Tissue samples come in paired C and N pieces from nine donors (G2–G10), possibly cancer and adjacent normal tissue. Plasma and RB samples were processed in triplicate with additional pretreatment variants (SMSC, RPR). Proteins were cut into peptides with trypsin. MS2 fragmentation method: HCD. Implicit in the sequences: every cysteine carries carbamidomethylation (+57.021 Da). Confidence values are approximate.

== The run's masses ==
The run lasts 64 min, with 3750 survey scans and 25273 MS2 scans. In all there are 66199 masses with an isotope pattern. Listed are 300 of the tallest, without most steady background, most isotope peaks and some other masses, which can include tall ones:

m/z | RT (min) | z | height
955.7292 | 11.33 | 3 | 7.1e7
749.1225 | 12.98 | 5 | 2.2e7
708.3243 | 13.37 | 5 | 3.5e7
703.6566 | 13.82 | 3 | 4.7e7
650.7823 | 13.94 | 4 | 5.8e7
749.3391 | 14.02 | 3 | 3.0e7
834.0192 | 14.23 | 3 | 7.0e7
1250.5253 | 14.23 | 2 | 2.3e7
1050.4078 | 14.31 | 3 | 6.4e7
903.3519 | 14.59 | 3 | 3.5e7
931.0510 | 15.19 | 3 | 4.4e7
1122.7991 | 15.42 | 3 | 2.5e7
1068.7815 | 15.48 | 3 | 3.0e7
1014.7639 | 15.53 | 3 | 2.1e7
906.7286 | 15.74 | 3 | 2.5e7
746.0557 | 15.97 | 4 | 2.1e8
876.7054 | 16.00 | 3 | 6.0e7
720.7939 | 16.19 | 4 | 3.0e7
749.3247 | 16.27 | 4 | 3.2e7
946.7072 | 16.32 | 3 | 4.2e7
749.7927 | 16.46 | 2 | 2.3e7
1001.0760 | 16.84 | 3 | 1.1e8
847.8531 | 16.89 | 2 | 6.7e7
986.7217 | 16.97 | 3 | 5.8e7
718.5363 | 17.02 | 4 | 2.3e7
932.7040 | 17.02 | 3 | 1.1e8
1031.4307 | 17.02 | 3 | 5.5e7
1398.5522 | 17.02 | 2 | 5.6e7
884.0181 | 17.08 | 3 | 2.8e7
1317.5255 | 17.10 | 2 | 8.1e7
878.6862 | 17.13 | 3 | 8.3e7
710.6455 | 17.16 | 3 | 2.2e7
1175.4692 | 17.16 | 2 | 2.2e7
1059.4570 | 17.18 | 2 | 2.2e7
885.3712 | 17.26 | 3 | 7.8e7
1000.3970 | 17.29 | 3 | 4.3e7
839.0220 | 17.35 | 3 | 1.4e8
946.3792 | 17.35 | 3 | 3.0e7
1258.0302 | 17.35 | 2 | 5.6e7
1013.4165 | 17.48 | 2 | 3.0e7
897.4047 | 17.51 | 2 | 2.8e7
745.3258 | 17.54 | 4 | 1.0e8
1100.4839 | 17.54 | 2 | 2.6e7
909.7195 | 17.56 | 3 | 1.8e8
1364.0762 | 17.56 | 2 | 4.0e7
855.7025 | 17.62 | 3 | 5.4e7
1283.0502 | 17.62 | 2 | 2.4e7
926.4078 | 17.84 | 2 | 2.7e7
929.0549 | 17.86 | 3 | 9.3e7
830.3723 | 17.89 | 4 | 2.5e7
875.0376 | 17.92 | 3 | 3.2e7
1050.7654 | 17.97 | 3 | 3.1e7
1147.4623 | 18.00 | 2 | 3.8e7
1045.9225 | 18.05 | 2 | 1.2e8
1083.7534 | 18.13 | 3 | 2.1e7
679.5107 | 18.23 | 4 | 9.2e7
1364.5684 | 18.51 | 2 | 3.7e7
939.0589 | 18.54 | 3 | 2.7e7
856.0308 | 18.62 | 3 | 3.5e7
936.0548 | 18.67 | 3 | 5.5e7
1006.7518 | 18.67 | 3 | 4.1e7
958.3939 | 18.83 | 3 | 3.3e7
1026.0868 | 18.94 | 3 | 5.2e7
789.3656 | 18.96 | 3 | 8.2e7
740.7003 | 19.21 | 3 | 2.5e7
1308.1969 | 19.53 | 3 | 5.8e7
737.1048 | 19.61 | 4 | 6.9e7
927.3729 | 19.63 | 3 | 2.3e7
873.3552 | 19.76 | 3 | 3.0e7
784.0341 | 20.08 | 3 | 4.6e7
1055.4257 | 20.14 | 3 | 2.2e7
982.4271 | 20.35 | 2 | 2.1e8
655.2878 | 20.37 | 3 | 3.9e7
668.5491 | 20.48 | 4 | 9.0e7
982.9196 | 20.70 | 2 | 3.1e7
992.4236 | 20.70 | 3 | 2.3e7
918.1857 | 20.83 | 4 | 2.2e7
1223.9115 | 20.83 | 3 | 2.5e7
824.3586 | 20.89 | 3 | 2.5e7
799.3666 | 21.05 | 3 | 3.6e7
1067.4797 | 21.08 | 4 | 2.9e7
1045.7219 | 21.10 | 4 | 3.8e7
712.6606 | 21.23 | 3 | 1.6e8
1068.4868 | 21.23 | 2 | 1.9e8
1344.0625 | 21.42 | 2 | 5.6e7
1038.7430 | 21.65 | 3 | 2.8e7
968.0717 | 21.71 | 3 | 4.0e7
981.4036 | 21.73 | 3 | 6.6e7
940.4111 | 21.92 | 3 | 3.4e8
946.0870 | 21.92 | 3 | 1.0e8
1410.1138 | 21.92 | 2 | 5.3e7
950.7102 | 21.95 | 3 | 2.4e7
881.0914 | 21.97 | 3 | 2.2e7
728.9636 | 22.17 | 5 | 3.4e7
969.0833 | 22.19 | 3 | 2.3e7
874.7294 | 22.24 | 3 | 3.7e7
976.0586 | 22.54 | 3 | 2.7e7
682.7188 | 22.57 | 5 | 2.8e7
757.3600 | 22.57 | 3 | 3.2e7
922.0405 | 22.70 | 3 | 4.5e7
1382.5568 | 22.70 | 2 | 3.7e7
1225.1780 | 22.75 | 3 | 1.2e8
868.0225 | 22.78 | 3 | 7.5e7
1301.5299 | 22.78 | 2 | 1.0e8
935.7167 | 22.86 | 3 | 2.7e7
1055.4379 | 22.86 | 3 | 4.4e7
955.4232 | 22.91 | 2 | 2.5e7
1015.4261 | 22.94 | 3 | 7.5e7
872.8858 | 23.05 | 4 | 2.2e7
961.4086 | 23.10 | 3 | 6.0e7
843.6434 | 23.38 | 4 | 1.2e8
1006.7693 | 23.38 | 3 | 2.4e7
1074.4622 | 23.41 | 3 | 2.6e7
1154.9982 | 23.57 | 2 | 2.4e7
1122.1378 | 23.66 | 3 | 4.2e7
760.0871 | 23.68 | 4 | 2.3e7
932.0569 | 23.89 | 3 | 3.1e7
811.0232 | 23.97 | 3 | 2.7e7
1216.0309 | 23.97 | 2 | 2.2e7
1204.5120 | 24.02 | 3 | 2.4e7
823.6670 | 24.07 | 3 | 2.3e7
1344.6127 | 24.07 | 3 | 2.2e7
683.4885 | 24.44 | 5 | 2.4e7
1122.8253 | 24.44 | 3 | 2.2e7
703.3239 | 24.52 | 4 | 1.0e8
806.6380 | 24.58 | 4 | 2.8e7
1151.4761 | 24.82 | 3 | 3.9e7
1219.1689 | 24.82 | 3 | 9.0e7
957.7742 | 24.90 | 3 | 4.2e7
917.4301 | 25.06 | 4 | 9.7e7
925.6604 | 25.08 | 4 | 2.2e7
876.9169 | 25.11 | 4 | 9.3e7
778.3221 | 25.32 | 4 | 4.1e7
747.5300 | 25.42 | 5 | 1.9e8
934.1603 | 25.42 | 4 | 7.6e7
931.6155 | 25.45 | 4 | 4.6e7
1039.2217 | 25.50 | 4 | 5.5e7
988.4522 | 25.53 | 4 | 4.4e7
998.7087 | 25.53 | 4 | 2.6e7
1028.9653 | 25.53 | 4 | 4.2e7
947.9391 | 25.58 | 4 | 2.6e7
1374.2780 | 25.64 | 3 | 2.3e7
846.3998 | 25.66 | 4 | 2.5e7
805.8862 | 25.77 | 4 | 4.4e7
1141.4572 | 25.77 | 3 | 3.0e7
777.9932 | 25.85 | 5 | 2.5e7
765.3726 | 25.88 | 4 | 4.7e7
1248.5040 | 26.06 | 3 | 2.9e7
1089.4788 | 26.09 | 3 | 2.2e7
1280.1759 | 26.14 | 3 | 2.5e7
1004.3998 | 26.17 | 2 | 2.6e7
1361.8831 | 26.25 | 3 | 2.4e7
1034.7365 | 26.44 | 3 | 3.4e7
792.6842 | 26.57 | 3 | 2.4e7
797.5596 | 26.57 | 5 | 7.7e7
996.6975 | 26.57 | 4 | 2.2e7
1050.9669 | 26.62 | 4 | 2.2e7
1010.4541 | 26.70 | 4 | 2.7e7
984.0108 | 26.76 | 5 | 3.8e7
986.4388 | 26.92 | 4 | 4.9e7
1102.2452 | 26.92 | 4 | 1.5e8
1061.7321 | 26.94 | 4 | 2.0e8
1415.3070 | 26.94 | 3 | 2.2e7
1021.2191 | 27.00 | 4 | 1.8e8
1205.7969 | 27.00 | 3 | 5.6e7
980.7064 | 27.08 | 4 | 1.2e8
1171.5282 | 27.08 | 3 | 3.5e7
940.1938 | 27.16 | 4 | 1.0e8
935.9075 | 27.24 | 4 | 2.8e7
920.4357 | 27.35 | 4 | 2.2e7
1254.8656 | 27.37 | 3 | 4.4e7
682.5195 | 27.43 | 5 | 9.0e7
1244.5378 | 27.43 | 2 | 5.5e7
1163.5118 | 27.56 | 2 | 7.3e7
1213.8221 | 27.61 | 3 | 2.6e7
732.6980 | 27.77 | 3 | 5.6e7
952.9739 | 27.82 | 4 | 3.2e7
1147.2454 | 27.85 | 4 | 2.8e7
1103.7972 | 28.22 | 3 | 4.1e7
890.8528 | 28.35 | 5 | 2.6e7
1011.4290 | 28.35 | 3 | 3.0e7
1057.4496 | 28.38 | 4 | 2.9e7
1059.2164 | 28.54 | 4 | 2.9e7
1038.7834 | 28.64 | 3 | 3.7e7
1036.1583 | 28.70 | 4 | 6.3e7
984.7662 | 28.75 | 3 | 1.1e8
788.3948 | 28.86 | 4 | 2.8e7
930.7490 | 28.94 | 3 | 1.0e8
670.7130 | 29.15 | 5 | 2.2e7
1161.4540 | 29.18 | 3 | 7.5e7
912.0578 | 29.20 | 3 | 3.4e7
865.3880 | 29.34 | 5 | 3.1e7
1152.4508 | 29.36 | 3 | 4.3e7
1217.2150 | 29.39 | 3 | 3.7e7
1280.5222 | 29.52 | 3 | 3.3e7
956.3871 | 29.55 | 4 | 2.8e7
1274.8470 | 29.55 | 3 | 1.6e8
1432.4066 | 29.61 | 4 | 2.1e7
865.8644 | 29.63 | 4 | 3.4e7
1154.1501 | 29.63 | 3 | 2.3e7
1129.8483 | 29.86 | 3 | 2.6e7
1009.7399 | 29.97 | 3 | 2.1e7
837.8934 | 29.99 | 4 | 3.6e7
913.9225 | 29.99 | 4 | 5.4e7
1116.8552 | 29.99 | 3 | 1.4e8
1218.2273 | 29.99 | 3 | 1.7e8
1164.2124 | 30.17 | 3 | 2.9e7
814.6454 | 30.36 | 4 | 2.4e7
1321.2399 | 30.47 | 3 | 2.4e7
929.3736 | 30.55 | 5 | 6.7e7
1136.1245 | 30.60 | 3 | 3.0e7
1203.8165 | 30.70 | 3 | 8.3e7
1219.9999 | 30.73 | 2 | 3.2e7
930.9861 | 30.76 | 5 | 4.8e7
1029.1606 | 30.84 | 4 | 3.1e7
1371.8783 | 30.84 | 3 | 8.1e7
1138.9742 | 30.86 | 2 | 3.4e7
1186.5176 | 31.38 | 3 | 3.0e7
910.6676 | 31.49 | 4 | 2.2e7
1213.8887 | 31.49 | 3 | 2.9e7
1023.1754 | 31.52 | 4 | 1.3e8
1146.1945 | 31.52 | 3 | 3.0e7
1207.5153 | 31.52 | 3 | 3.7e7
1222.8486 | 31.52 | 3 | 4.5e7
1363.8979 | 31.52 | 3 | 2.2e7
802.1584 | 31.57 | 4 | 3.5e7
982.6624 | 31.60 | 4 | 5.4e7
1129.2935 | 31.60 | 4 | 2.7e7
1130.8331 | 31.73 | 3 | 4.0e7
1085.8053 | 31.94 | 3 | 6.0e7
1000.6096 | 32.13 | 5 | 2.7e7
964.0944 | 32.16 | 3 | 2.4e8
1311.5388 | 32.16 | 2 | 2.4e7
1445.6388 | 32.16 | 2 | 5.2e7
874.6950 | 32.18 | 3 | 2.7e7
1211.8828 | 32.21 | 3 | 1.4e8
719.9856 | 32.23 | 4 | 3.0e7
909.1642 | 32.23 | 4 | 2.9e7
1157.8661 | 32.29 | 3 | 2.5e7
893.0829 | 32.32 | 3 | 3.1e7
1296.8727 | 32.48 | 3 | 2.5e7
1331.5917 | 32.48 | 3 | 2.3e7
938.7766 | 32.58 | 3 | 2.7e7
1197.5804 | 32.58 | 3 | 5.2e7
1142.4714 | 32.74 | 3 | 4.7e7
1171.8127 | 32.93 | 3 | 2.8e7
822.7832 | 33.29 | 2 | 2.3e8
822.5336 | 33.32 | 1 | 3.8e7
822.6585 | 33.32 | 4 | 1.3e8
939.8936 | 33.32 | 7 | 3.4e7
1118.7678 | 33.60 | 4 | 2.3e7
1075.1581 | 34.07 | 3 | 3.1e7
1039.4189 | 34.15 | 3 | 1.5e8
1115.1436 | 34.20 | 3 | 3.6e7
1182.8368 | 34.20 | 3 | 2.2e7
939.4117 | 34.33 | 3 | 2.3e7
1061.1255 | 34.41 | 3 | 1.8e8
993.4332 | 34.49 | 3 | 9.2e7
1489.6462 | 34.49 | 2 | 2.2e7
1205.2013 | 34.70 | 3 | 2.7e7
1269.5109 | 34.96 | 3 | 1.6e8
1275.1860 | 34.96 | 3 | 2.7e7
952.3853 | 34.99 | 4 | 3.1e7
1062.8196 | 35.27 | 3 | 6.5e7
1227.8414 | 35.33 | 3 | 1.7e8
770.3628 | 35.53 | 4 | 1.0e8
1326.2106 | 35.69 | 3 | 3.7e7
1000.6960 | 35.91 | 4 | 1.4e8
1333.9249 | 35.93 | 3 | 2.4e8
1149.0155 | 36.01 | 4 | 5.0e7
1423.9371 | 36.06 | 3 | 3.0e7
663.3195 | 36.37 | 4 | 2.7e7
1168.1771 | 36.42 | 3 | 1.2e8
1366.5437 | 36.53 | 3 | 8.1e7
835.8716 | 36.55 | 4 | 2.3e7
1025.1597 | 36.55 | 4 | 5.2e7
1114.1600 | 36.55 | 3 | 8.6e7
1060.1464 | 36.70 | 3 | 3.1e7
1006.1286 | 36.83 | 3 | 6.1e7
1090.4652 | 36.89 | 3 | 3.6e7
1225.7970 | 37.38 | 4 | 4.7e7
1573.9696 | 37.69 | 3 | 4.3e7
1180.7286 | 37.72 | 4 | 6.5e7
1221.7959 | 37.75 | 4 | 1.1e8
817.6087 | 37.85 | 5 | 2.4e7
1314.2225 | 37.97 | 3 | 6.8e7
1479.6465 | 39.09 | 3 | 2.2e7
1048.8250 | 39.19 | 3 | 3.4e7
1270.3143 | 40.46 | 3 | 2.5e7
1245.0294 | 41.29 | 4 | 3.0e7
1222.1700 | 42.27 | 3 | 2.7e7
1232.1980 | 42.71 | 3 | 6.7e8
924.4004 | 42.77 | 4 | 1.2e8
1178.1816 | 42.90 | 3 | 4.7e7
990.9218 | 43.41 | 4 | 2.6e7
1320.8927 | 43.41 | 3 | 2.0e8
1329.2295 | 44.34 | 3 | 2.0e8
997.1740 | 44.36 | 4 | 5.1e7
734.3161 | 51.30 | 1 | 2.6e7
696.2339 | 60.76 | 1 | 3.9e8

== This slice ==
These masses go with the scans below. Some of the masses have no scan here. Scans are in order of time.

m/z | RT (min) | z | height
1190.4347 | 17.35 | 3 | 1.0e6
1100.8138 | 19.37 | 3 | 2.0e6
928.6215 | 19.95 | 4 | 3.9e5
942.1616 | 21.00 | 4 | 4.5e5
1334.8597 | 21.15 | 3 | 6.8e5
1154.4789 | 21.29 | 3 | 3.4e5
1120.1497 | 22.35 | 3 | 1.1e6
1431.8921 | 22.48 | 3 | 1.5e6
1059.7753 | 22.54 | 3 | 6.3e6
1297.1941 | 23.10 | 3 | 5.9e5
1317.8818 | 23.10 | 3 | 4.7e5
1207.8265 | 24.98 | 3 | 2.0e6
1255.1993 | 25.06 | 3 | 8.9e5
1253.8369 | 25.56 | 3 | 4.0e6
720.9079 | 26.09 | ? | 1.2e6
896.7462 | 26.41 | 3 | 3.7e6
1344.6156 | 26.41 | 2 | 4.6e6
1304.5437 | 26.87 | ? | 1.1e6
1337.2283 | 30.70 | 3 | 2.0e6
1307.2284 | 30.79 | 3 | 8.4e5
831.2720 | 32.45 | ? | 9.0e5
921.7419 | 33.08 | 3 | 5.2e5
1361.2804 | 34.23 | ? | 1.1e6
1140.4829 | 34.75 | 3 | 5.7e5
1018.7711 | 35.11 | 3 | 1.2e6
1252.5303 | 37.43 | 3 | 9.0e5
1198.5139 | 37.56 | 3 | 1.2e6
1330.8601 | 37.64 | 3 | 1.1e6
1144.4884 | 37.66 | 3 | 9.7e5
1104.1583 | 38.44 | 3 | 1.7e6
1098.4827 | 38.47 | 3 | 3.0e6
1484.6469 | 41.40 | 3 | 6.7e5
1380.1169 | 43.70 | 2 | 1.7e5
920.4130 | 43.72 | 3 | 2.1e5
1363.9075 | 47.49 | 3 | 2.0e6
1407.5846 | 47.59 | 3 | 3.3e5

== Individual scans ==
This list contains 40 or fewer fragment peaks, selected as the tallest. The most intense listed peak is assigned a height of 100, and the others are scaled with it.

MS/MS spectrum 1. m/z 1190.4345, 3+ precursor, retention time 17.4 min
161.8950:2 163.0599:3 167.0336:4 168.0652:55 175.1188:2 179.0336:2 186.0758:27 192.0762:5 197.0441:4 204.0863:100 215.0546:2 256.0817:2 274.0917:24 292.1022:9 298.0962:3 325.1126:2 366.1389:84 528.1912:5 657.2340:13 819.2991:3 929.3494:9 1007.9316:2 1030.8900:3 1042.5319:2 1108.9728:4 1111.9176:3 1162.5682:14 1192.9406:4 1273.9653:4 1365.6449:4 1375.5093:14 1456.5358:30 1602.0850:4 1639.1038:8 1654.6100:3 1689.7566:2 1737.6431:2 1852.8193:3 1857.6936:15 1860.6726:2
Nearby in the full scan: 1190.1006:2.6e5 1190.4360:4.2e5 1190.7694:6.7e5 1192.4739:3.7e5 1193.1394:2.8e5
Best candidate: unassigned

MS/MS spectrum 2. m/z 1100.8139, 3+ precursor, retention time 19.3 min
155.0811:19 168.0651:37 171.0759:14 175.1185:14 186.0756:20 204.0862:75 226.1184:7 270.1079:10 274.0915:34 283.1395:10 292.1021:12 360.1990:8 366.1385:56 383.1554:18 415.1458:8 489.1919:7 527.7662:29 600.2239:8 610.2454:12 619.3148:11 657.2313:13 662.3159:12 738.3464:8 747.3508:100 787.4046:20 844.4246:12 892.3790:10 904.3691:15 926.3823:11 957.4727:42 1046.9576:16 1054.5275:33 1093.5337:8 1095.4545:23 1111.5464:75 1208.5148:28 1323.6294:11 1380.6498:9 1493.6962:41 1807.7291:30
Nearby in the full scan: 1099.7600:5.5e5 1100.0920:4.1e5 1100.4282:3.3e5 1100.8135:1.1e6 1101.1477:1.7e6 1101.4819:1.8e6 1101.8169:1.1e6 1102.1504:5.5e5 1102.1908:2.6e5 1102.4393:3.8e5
Best candidate: GPAGP(ox)P(ox)GGP(ox)GDKGDP(ox)GEDGQP(ox)GPDGPP(ox)GPAGTTGQR (very low)
Identified fragments:
y16 2+: 747.3508
y12: 1111.5464
y10: 957.4727
y16: 1493.6962
y11: 1054.5275
b20: 1807.7291
y11 2+: 527.7662
b14: 1208.5148
y8: 787.4046
b2: 155.0811
int(P(ox)GPD): 383.1554
y22 2+: 1046.9576
b20 2+: 904.3691
int(GP(ox)): 171.0759
y1: 175.1185
y14 2+: 662.3159
y9: 844.4246
y14: 1323.6294
y6: 619.3148
b4: 283.1395
int(GPD): 270.1079
y15: 1380.6498
y3: 360.1990
int(P(ox)GEDGQ): 600.2239
int(DP(ox)GE): 415.1458
y16-H2O 2+: 738.3464
y12-H2O: 1093.5337
b3: 226.1184

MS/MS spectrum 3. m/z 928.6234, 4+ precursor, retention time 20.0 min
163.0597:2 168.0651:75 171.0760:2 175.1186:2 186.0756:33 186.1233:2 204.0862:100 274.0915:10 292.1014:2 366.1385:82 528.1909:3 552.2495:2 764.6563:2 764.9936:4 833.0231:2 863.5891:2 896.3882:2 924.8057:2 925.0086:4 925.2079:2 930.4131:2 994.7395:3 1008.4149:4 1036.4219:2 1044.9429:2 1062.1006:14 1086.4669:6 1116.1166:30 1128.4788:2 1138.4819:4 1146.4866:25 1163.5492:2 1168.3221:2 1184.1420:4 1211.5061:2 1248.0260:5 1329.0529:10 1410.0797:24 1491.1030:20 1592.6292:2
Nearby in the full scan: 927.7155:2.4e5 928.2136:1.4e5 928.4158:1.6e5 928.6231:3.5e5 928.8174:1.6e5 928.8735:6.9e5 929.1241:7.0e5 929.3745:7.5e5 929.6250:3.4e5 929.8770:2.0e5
Best candidate: no confident match

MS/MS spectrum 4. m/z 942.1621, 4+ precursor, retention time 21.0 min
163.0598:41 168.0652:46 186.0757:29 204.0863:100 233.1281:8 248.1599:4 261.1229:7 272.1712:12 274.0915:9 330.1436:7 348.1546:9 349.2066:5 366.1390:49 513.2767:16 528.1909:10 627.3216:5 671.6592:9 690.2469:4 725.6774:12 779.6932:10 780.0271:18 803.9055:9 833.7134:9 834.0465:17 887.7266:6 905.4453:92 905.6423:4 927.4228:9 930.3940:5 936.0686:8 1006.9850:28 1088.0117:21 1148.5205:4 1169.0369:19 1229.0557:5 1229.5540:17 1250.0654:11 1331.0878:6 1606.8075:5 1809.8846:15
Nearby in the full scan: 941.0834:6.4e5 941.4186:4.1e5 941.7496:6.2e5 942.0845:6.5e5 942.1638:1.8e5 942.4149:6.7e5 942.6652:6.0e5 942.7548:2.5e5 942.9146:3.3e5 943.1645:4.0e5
Best candidate: unidentified

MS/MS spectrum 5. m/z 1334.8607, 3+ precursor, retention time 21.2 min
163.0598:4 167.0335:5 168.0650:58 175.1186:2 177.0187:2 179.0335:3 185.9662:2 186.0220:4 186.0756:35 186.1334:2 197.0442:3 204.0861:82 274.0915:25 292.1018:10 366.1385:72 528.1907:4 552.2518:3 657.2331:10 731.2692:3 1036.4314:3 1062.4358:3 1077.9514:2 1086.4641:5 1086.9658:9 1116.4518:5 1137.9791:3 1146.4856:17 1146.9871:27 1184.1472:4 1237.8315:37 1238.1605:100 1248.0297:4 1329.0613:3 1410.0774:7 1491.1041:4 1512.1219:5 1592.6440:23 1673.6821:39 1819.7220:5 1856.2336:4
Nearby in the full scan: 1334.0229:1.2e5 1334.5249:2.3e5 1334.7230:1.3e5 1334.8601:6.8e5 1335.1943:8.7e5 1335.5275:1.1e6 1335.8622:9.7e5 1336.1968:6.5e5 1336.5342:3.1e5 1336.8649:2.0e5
Best candidate: no peptide assigned

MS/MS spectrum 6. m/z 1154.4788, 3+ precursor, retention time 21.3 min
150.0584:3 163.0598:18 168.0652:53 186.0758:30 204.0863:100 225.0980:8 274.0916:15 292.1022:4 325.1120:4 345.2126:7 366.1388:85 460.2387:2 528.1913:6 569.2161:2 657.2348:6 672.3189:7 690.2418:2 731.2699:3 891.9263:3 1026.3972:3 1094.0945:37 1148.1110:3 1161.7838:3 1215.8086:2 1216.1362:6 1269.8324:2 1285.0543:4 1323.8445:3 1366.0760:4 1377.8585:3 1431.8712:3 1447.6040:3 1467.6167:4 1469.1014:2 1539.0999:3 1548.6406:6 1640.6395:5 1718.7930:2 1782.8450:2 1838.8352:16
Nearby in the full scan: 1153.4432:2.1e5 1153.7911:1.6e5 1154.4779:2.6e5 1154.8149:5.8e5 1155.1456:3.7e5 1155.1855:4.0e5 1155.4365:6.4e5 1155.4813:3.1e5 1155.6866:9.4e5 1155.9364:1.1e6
Best candidate: none found

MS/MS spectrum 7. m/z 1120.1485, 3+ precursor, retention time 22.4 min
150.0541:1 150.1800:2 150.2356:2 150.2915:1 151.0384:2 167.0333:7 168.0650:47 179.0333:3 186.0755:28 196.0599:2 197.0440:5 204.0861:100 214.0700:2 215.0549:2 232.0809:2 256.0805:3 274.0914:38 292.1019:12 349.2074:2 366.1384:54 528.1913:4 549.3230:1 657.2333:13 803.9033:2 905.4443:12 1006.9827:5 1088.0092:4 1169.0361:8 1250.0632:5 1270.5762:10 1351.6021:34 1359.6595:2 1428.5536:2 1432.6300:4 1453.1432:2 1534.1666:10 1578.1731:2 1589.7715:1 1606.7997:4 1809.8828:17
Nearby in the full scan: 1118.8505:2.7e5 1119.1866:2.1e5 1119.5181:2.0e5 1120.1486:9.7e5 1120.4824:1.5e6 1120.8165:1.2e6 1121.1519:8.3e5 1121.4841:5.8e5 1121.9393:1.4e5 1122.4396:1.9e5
Best candidate: FVEGSHN(HexNAc4Hex4NeuAc1)STVSLTTK (fairly high)
Identified fragments:
HexNAc: 204.0861
HexHexNAc: 366.1384
HexNAc-2H2O: 168.0650
NeuAc-H2O: 274.0914
HexNAc-H2O: 186.0755
Y1: 1809.8828
HexHexNAcNeuAc: 657.2333
NeuAc: 292.1019
Y1 2+: 905.4443
Y4 2+: 1169.0361
Y5 2+: 1250.0632
Y2 2+: 1006.9827
Y3 2+: 1088.0092
Y0: 1606.7997
Hex2HexNAc: 528.1913
b13: 1359.6595
y3: 349.2074
Y0 2+: 803.9033
y5: 549.3230

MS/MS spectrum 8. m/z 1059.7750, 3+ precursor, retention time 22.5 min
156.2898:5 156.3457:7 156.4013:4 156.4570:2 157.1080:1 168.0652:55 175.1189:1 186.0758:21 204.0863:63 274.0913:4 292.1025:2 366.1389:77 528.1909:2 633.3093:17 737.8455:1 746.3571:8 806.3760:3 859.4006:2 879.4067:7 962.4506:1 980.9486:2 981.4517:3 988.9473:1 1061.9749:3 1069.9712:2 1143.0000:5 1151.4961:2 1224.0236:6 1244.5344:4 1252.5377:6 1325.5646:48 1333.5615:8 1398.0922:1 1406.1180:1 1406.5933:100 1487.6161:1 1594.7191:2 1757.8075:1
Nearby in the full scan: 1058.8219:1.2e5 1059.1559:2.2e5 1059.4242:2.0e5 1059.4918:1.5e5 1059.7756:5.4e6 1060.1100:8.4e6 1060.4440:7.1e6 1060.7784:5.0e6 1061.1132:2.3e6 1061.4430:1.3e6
Best candidate: RNFTAADWGQSR carrying about 1769 Da of N-glycan of unsettled composition (fairly high)
Identified fragments:
HexHexNAc: 366.1389
HexNAc: 204.0863
HexNAc-2H2O: 168.0652
HexNAc-H2O: 186.0758
y5: 633.3093
Y1+Fuc 2+: 879.4067
Y2+Fuc 2+ M+1: 981.4517
Y1 2+: 806.3760
Hex2HexNAc: 528.1909
Y2+Fuc 2+: 980.9486
Y4 2+: 1069.9712
Y1+Fuc: 1757.8075
y1: 175.1189
y1-H2O: 157.1080
b8: 962.4506
Y3 2+: 988.9473

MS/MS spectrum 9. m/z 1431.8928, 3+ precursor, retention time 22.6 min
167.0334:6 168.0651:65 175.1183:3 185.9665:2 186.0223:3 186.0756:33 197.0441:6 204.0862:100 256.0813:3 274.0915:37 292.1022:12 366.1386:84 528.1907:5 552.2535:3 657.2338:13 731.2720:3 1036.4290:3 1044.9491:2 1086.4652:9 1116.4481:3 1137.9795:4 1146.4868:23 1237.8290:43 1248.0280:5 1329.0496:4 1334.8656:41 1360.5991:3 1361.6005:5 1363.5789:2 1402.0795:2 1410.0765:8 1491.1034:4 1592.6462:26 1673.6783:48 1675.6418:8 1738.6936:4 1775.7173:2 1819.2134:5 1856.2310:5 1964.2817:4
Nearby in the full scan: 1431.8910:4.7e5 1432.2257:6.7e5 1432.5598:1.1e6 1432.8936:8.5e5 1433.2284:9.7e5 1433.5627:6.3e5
Best candidate: unknown

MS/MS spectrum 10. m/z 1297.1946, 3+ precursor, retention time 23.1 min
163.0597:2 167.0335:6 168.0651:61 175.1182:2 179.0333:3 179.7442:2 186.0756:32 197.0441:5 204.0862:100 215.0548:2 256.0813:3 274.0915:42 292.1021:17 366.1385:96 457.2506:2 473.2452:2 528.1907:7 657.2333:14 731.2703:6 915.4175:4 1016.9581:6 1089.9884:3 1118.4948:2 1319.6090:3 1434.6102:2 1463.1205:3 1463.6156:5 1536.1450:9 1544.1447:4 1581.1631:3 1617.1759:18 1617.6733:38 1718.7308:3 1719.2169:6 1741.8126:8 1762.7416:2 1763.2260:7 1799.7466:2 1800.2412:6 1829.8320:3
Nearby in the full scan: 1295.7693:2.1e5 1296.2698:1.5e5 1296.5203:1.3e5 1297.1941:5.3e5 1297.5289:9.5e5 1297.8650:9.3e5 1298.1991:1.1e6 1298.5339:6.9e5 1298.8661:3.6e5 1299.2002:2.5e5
Best candidate: unknown

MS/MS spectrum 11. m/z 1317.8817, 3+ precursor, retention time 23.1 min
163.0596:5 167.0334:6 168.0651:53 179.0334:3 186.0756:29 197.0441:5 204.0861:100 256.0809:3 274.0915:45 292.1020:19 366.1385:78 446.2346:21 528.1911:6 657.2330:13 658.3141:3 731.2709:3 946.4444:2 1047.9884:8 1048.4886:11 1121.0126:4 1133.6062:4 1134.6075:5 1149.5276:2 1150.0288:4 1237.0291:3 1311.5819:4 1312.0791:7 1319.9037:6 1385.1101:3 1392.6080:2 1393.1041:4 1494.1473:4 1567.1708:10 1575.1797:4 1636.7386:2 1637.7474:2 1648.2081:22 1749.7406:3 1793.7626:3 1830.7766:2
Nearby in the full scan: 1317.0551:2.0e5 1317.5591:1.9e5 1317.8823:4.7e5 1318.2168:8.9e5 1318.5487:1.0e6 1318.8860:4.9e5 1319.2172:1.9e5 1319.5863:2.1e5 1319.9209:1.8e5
Best candidate: no reliable match

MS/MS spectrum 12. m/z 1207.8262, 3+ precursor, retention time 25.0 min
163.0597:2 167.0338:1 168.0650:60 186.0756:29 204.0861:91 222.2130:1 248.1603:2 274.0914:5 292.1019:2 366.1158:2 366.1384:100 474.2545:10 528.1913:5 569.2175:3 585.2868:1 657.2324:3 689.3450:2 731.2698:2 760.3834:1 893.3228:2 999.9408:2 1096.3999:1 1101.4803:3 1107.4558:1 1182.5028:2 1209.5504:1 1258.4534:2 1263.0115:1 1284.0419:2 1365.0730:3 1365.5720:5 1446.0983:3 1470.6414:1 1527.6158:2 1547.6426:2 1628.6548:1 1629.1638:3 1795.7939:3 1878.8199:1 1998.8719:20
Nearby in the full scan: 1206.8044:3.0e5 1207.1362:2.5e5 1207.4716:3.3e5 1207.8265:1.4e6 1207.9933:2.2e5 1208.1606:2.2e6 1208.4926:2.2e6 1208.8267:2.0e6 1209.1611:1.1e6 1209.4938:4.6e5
Best candidate: DLDTDFTNNASQPETK with an N-glycan of about 1826 Da, composition not settled (fairly high)
Identified fragments:
HexHexNAc: 366.1384
HexNAc: 204.0861
HexNAc-2H2O: 168.0650
HexNAc-H2O: 186.0756
Y1: 1998.8719
y4: 474.2545
Hex2HexNAc: 528.1913
Y0: 1795.7939
Y2 2+: 1101.4803
y6: 689.3450
Y1 2+: 999.9408
y2: 248.1603
Y3 2+: 1182.5028
b10: 1107.4558
y7: 760.3834
y5-NH3: 585.2868

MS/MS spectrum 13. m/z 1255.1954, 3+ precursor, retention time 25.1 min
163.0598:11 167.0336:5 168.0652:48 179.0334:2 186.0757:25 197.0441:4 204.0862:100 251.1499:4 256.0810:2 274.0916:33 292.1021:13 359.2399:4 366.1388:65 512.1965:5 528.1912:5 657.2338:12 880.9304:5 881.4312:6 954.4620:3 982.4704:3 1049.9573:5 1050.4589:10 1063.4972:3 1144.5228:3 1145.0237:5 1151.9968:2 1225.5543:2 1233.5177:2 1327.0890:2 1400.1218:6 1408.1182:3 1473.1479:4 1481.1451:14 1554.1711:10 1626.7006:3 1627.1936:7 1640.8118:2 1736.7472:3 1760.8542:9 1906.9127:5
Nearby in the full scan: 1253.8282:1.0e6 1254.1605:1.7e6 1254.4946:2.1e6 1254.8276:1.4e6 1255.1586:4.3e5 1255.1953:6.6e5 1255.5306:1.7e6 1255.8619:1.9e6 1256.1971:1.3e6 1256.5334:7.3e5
Best candidate: unassigned

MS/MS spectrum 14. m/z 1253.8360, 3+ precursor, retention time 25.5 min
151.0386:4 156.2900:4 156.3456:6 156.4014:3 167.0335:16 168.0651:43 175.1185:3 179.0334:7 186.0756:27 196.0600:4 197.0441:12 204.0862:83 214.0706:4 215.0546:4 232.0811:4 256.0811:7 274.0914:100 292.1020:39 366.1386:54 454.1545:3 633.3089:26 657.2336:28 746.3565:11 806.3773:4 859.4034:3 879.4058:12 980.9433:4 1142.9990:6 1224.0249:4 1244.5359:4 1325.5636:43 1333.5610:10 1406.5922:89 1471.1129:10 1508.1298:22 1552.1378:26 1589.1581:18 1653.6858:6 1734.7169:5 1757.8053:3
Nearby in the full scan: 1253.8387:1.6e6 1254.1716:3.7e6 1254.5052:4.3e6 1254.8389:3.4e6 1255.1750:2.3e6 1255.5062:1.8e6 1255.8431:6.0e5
Best candidate: unidentified

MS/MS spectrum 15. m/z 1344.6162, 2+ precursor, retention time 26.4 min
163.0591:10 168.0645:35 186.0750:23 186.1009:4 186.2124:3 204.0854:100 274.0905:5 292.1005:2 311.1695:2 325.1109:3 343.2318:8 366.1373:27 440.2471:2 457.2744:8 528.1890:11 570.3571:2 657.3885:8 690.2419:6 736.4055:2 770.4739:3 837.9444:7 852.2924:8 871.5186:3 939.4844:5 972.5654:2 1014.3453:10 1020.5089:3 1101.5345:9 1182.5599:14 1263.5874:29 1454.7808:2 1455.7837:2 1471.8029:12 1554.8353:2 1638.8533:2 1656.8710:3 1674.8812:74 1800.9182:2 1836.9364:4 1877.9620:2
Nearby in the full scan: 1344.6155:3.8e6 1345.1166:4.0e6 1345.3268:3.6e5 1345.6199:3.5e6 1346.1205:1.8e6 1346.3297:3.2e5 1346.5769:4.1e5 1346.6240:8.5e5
Best candidate: LSQGNTTLSINPVK plus an N-glycan near 1216 Da; its composition is open (fairly high)
Identified fragments:
HexNAc: 204.0854
Y1: 1674.8812
HexNAc-2H2O: 168.0645
HexHexNAc: 366.1373
HexNAc-H2O: 186.0750
Y5 2+: 1182.5599
Y0: 1471.8029
Hex2HexNAc: 528.1890
Y4 2+: 1101.5345
y6: 657.3885
y3: 343.2318
y4: 457.2744
Y1 2+: 837.9444
Y2 2+: 939.4844
y8: 871.5186
Y3 2+: 1020.5089
y7: 770.4739
Y0 2+: 736.4055
b3-H2O: 311.1695
y9: 972.5654
y4-NH3: 440.2471
Y2: 1877.9620
y5: 570.3571

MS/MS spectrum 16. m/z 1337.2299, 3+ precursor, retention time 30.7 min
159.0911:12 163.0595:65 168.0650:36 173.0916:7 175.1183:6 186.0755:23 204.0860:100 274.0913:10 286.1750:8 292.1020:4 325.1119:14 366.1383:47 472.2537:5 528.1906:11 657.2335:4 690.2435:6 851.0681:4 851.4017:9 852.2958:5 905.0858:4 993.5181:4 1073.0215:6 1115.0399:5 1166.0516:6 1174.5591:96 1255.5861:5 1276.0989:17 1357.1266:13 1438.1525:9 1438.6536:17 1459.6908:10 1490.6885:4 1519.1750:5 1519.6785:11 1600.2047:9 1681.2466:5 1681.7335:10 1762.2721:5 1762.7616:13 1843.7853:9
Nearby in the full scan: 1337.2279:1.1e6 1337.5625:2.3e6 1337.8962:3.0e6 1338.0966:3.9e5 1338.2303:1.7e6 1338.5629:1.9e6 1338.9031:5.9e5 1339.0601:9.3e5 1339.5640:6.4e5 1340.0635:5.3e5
Best candidate: TALWVATDHNMDNTSTVLR plus an N-glycan near 1865 Da; its composition is open (fairly high)
Identified fragments:
HexNAc: 204.0860
Y1 2+: 1174.5591
HexHexNAc: 366.1383
HexNAc-2H2O: 168.0650
HexNAc-H2O: 186.0755
Y4 2+ M+1: 1438.6536
Y2 2+: 1276.0989
Y3 2+: 1357.1266
immonium W: 159.0911
Y5 2+ M+1: 1519.6785
Hex2HexNAc: 528.1906
Y4 2+: 1438.1525
Y2 3+ M+1: 851.4017
b3: 286.1750
b2: 173.0916
y1: 175.1183
Y0 2+: 1073.0215
Y5 2+: 1519.1750
b4: 472.2537
Y3 3+: 905.0858
Y2 3+: 851.0681

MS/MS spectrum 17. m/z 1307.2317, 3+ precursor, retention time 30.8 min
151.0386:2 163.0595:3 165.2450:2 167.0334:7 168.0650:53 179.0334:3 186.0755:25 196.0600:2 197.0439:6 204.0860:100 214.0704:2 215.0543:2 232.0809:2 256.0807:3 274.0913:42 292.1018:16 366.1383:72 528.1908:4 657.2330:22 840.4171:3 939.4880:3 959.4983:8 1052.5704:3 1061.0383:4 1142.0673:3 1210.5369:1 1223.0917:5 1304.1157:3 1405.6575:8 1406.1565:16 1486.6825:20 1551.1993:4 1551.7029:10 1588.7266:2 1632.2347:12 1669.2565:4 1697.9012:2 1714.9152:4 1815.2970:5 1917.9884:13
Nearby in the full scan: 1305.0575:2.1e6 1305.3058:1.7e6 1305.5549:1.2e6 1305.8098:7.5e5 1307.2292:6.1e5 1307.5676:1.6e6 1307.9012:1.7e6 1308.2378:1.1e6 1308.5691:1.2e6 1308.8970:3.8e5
Best candidate: no peptide assigned

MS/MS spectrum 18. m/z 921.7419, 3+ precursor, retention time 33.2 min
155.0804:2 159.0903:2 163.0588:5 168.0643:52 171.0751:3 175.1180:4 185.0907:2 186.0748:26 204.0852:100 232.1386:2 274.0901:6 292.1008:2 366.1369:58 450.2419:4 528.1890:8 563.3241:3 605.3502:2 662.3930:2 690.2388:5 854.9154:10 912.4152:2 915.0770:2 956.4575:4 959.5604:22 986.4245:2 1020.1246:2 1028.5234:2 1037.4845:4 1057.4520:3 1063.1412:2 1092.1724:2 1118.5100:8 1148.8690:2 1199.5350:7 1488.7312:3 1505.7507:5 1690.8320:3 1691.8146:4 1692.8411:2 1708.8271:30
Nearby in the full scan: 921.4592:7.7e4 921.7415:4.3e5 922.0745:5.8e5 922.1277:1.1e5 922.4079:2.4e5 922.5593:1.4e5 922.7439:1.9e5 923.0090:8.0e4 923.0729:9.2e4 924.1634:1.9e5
Best candidate: ENTSDPSLVIAFGR with an N-glycan of about 1257 Da, composition not settled (fairly high)
Identified fragments:
HexNAc: 204.0852
HexHexNAc: 366.1369
HexNAc-2H2O: 168.0643
Y1: 1708.8271
HexNAc-H2O: 186.0748
y9: 959.5604
Y1 2+: 854.9154
Hex2HexNAc: 528.1890
Y4 2+: 1118.5100
Y5 2+: 1199.5350
Y0: 1505.7507
y1: 175.1180
Y3 2+: 1037.4845
Y2 2+: 956.4575
y4: 450.2419
y5: 563.3241
int(PS): 185.0907
y2: 232.1386
y6: 662.3930

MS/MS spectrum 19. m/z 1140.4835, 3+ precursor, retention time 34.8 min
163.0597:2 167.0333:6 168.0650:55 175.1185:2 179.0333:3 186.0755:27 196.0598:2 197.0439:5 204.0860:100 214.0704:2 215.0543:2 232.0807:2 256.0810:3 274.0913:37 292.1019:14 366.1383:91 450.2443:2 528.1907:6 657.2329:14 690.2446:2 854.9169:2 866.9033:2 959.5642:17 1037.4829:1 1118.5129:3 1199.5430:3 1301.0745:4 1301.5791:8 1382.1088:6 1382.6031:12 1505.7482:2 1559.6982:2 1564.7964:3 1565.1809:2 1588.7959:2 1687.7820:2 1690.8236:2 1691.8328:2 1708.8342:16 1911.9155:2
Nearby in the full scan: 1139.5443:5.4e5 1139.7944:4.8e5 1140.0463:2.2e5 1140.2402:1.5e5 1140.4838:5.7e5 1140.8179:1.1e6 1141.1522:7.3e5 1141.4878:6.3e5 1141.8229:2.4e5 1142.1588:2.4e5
Best candidate: EN(HexNAc4Hex5NeuAc1)TSDPSLVIAFGR (fairly high)
Identified fragments:
HexNAc: 204.0860
HexHexNAc: 366.1383
HexNAc-2H2O: 168.0650
NeuAc-H2O: 274.0913
HexNAc-H2O: 186.0755
y9: 959.5642
Y1: 1708.8342
HexHexNAcNeuAc: 657.2329
NeuAc: 292.1019
Hex2HexNAc: 528.1907
Y4 2+: 1118.5129
Y5 2+: 1199.5430
y1: 175.1185
Y0: 1505.7482
Y1 2+: 854.9169
Y2: 1911.9155
y4: 450.2443
Y3 2+: 1037.4829

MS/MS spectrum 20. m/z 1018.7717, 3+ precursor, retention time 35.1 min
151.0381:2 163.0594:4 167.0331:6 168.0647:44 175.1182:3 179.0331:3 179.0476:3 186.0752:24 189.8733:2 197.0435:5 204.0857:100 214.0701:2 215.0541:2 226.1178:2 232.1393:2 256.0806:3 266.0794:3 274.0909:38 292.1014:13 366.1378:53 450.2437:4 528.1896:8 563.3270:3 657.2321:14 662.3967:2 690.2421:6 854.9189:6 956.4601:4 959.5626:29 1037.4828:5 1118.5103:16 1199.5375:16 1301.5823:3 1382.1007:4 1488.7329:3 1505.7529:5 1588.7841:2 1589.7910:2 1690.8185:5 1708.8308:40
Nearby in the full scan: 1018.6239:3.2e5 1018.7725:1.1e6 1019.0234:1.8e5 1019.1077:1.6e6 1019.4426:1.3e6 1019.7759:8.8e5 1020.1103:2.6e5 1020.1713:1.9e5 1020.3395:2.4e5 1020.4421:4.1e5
Best candidate: EN(HexNAc3Hex4NeuAc1)TSDPSLVIAFGR (fairly high)
Identified fragments:
HexNAc: 204.0857
HexHexNAc: 366.1378
HexNAc-2H2O: 168.0647
Y1: 1708.8308
NeuAc-H2O: 274.0909
y9: 959.5626
HexNAc-H2O: 186.0752
Y5 2+: 1199.5375
Y4 2+: 1118.5103
HexHexNAcNeuAc: 657.2321
NeuAc: 292.1014
Hex2HexNAc: 528.1896
Y1 2+: 854.9189
Y0: 1505.7529
Y3 2+: 1037.4828
Y2 2+: 956.4601
y4: 450.2437
y5: 563.3270
y1: 175.1182
y6: 662.3967
y2: 232.1393

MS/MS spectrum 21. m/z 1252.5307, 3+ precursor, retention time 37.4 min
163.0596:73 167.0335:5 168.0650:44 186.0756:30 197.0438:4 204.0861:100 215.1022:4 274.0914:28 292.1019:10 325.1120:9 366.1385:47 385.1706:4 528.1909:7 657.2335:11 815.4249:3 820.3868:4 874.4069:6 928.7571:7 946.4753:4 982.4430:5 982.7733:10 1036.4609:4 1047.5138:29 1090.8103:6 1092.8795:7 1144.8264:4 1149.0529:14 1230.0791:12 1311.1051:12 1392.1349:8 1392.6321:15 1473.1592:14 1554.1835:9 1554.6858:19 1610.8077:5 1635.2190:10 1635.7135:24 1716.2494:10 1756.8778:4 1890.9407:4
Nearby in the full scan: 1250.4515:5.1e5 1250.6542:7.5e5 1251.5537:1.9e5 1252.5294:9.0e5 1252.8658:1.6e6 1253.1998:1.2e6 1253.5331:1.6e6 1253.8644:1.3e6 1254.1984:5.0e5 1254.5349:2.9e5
Best candidate: none found

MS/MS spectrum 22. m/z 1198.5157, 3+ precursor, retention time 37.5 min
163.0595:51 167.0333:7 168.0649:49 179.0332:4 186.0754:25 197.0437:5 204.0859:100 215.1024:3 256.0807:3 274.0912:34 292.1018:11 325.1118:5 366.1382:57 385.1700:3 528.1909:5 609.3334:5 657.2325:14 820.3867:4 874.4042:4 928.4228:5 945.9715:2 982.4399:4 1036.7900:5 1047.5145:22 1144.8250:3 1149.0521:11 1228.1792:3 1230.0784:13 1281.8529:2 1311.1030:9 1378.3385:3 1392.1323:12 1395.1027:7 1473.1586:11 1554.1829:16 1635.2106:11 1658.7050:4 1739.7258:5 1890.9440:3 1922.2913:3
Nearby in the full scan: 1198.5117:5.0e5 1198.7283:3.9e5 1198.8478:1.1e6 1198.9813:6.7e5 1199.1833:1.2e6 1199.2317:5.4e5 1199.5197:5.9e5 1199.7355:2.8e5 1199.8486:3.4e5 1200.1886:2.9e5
Best candidate: unassigned

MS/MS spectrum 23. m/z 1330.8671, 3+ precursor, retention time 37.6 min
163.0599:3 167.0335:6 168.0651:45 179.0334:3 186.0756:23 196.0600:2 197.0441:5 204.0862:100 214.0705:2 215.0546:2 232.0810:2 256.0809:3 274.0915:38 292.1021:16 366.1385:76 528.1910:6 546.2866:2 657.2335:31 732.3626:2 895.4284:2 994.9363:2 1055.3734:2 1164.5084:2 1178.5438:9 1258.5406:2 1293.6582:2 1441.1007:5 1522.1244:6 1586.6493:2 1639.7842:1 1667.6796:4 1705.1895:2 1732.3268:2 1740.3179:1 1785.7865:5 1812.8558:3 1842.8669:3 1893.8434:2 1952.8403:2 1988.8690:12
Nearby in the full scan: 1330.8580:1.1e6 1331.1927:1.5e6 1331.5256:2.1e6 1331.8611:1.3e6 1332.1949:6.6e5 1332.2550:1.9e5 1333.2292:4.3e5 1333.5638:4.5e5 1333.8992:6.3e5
Best candidate: N(HexNAc4Hex5NeuAc2)YCGLPGEYWLGNDK (fairly high)
Identified fragments:
HexNAc: 204.0862
HexHexNAc: 366.1385
HexNAc-2H2O: 168.0651
NeuAc-H2O: 274.0915
HexHexNAcNeuAc: 657.2335
HexNAc-H2O: 186.0756
NeuAc: 292.1021
Y1: 1988.8690
y10: 1178.5438
Hex2HexNAc: 528.1910
Y0: 1785.7865
Y1 2+: 994.9363
y6: 732.3626
Y4 2+: 1258.5406
y7: 895.4284
y5: 546.2866

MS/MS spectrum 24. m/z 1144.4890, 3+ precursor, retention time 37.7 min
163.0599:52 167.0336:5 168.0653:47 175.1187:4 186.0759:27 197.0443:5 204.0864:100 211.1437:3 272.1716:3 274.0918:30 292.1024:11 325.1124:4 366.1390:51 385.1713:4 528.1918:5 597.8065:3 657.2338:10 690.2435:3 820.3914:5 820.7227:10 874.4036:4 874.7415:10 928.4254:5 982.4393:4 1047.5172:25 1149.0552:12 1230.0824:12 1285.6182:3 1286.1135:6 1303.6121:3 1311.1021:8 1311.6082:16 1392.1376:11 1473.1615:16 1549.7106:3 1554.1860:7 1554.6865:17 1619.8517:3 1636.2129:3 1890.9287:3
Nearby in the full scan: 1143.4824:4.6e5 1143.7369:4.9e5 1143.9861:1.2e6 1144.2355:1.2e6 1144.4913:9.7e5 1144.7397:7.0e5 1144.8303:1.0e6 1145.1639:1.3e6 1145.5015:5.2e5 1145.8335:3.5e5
Best candidate: no reliable match

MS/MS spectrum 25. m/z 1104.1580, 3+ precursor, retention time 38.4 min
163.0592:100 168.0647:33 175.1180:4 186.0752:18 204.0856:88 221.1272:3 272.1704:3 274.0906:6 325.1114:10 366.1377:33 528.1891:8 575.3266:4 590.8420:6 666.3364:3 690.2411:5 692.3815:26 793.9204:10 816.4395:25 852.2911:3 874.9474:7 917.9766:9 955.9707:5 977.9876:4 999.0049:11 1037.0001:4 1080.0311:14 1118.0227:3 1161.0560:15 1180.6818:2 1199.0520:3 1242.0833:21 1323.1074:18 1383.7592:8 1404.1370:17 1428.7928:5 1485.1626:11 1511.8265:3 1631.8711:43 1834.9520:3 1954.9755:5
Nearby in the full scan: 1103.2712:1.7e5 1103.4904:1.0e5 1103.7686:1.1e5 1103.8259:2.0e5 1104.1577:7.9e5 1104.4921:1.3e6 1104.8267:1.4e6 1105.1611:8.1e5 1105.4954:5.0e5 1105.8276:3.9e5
Best candidate: FTPPVVNVTWLR plus an N-glycan near 1882 Da; its composition is open (fairly high)
Identified fragments:
HexNAc: 204.0856
Y1: 1631.8711
HexNAc-2H2O: 168.0647
HexHexNAc: 366.1377
Y1 2+: 816.4395
HexNAc-H2O: 186.0752
Y5 2+: 1161.0560
Y4 2+: 1080.0311
Y3 2+: 999.0049
Y2 2+: 917.9766
Hex2HexNAc: 528.1891
NeuAc-H2O: 274.0906
y10 2+: 590.8420
Y0: 1428.7928
y1: 175.1180
y4: 575.3266
a2: 221.1272
Y3 3+: 666.3364
Y2: 1834.9520
y10: 1180.6818

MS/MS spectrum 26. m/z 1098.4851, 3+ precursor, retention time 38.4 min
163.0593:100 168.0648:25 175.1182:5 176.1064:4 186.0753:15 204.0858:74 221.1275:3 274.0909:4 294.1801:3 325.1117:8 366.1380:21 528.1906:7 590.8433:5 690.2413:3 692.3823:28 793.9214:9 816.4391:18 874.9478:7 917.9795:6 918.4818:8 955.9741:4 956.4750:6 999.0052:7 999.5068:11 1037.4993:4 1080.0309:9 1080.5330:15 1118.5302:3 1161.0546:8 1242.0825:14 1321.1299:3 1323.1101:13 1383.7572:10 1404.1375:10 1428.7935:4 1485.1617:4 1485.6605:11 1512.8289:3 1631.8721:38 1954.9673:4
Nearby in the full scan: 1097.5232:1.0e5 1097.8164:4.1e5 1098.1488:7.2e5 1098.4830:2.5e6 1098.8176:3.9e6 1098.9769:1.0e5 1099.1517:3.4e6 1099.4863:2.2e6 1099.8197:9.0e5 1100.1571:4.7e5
Best candidate: none found

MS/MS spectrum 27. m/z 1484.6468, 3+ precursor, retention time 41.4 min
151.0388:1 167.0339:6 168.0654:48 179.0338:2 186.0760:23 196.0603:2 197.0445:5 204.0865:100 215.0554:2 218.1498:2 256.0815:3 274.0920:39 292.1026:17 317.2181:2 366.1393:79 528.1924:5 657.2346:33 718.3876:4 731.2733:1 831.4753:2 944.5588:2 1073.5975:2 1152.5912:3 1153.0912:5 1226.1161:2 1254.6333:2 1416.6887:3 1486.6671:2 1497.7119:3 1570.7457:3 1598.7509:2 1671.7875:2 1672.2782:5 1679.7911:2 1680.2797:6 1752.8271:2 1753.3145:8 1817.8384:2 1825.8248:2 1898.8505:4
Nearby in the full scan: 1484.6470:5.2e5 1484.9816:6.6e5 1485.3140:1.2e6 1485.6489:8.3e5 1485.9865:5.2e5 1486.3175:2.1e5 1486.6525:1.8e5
Best candidate: no peptide assigned

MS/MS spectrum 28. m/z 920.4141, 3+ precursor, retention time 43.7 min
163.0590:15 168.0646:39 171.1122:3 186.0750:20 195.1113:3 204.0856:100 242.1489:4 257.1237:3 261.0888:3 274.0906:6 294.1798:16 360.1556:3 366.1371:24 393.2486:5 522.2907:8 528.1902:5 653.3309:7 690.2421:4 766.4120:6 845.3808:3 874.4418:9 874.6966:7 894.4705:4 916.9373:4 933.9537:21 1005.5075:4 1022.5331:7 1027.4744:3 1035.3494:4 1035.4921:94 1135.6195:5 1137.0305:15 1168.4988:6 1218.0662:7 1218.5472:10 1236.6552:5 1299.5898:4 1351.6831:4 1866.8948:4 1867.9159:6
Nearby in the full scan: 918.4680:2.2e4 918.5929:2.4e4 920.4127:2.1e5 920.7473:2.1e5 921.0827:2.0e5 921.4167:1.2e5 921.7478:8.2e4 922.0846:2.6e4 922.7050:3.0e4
Best candidate: LGACN(HexNAc2Hex3)DTLQQLMEVFK (fairly high)
Identified fragments:
HexNAc: 204.0856
Y1 2+: 1035.4921
HexNAc-2H2O: 168.0646
HexHexNAc: 366.1371
Y0 2+: 933.9537
HexNAc-H2O: 186.0750
y2: 294.1798
Y2 2+: 1137.0305
y4: 522.2907
y8: 1022.5331
Y3 2+: 1218.0662
y5: 653.3309
y6: 766.4120
y3: 393.2486
Hex2HexNAc: 528.1902
y10: 1236.6552
y9: 1135.6195
y11: 1351.6831
Y0: 1866.8948
y8-NH3: 1005.5075
y7: 894.4705
b3: 242.1489
b2: 171.1122
int(QQ): 257.1237
b8: 845.3808
int(ME): 261.0888
int(MEV): 360.1556

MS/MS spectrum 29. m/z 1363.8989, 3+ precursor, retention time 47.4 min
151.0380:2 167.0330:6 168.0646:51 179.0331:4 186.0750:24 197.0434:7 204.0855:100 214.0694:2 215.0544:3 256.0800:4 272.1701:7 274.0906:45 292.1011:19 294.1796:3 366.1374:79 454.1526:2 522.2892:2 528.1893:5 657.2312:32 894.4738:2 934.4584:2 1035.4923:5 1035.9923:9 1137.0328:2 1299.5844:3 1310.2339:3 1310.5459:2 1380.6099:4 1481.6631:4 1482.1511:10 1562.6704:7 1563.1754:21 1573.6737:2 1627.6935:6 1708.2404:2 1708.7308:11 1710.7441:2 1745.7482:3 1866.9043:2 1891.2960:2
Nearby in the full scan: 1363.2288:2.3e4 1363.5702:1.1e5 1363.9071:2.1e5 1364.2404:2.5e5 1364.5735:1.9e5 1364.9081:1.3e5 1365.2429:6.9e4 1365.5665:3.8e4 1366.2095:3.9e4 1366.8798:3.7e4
Best candidate: LGACNDTLQQLMEVFK, glycosylated (about 2223 Da of glycan, composition uncertain) (fairly high)
Identified fragments:
HexNAc: 204.0855
HexHexNAc: 366.1374
HexNAc-2H2O: 168.0646
HexNAc-H2O: 186.0750
Y1 2+ M+1: 1035.9923
Y1 2+: 1035.4923
Hex2HexNAc: 528.1893
y2: 294.1796
Y0: 1866.9043
y7: 894.4738
y4: 522.2892
Y2 2+: 1137.0328

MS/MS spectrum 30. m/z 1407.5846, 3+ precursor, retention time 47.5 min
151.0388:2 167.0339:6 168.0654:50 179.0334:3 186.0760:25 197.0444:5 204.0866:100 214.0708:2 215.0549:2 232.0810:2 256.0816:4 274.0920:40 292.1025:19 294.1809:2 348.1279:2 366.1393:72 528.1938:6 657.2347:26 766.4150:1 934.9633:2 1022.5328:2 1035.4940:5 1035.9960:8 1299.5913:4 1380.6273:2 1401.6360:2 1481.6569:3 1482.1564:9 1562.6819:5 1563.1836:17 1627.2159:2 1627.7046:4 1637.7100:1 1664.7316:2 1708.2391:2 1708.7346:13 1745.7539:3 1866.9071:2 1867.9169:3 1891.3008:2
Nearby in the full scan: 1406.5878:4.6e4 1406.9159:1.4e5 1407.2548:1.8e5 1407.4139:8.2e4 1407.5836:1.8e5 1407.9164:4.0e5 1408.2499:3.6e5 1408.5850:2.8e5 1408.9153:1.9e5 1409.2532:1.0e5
Best candidate: LGACNDTLQQLMEVFK carrying about 2353 Da of N-glycan of unsettled composition, taking the precursor as the M+1 isotope peak (fairly high)
Identified fragments:
HexNAc: 204.0866
HexHexNAc: 366.1393
HexNAc-2H2O: 168.0654
HexNAc-H2O: 186.0760
Y1 2+ M+1: 1035.9960
Hex2HexNAc: 528.1938
Y1 2+: 1035.4940
Y0 M+1: 1867.9169
Y0: 1866.9071
y2: 294.1809
y8: 1022.5328
y6: 766.4150

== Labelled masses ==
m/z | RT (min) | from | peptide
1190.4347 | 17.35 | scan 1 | not assigned
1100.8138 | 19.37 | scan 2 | GPAGP(ox)P(ox)GGP(ox)GDKGDP(ox)GEDGQP(ox)GPDGPP(ox)GPAGTTGQR (only a guess)
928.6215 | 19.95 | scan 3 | not assigned
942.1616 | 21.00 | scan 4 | not assigned
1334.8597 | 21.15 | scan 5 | not assigned
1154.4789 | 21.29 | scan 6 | not assigned
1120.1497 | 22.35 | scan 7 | FVEGSHN(HexNAc4Hex4NeuAc1)STVSLTTK
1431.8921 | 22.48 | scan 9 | not assigned
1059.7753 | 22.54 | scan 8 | RNFTAADWGQSR carrying about 1769 Da of N-glycan of unsettled composition
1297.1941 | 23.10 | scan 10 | not assigned
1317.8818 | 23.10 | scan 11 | not assigned
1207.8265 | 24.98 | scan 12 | DLDTDFTNNASQPETK with an N-glycan of about 1826 Da, composition not settled
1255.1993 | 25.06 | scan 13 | not assigned
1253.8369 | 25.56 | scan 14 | not assigned
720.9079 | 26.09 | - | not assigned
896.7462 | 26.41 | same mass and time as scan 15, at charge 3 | LSQGNTTLSINPVK with an N-glycan of about 1216 Da, composition not settled
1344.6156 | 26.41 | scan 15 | LSQGNTTLSINPVK plus an N-glycan near 1216 Da; its composition is open
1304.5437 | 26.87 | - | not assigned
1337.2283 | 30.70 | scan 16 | TALWVATDHNMDNTSTVLR carrying about 1865 Da of N-glycan of unsettled composition
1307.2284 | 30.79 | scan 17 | not assigned
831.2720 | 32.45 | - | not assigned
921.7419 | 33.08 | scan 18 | ENTSDPSLVIAFGR with an N-glycan of about 1257 Da, composition not settled
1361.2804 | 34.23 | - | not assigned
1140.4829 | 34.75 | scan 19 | EN(HexNAc4Hex5NeuAc1)TSDPSLVIAFGR
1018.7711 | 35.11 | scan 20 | EN(HexNAc3Hex4NeuAc1)TSDPSLVIAFGR
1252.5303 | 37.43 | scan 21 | not assigned
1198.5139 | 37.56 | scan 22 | not assigned
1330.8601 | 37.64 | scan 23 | N(HexNAc4Hex5NeuAc2)YCGLPGEYWLGNDK
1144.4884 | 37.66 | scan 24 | not assigned
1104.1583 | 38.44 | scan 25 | FTPPVVNVTWLR, glycosylated (about 1882 Da of glycan, composition uncertain)
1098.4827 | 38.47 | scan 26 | not assigned
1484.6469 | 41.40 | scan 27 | not assigned
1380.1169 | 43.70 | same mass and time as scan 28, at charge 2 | LGACN(HexNAc2Hex3)DTLQQLMEVFK
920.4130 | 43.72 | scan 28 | LGACN(HexNAc2Hex3)DTLQQLMEVFK
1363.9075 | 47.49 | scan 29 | LGACNDTLQQLMEVFK with an N-glycan of about 2223 Da, composition not settled
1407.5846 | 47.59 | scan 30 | LGACNDTLQQLMEVFK carrying about 2353 Da of N-glycan of unsettled composition, taking the precursor as the M+1 isotope peak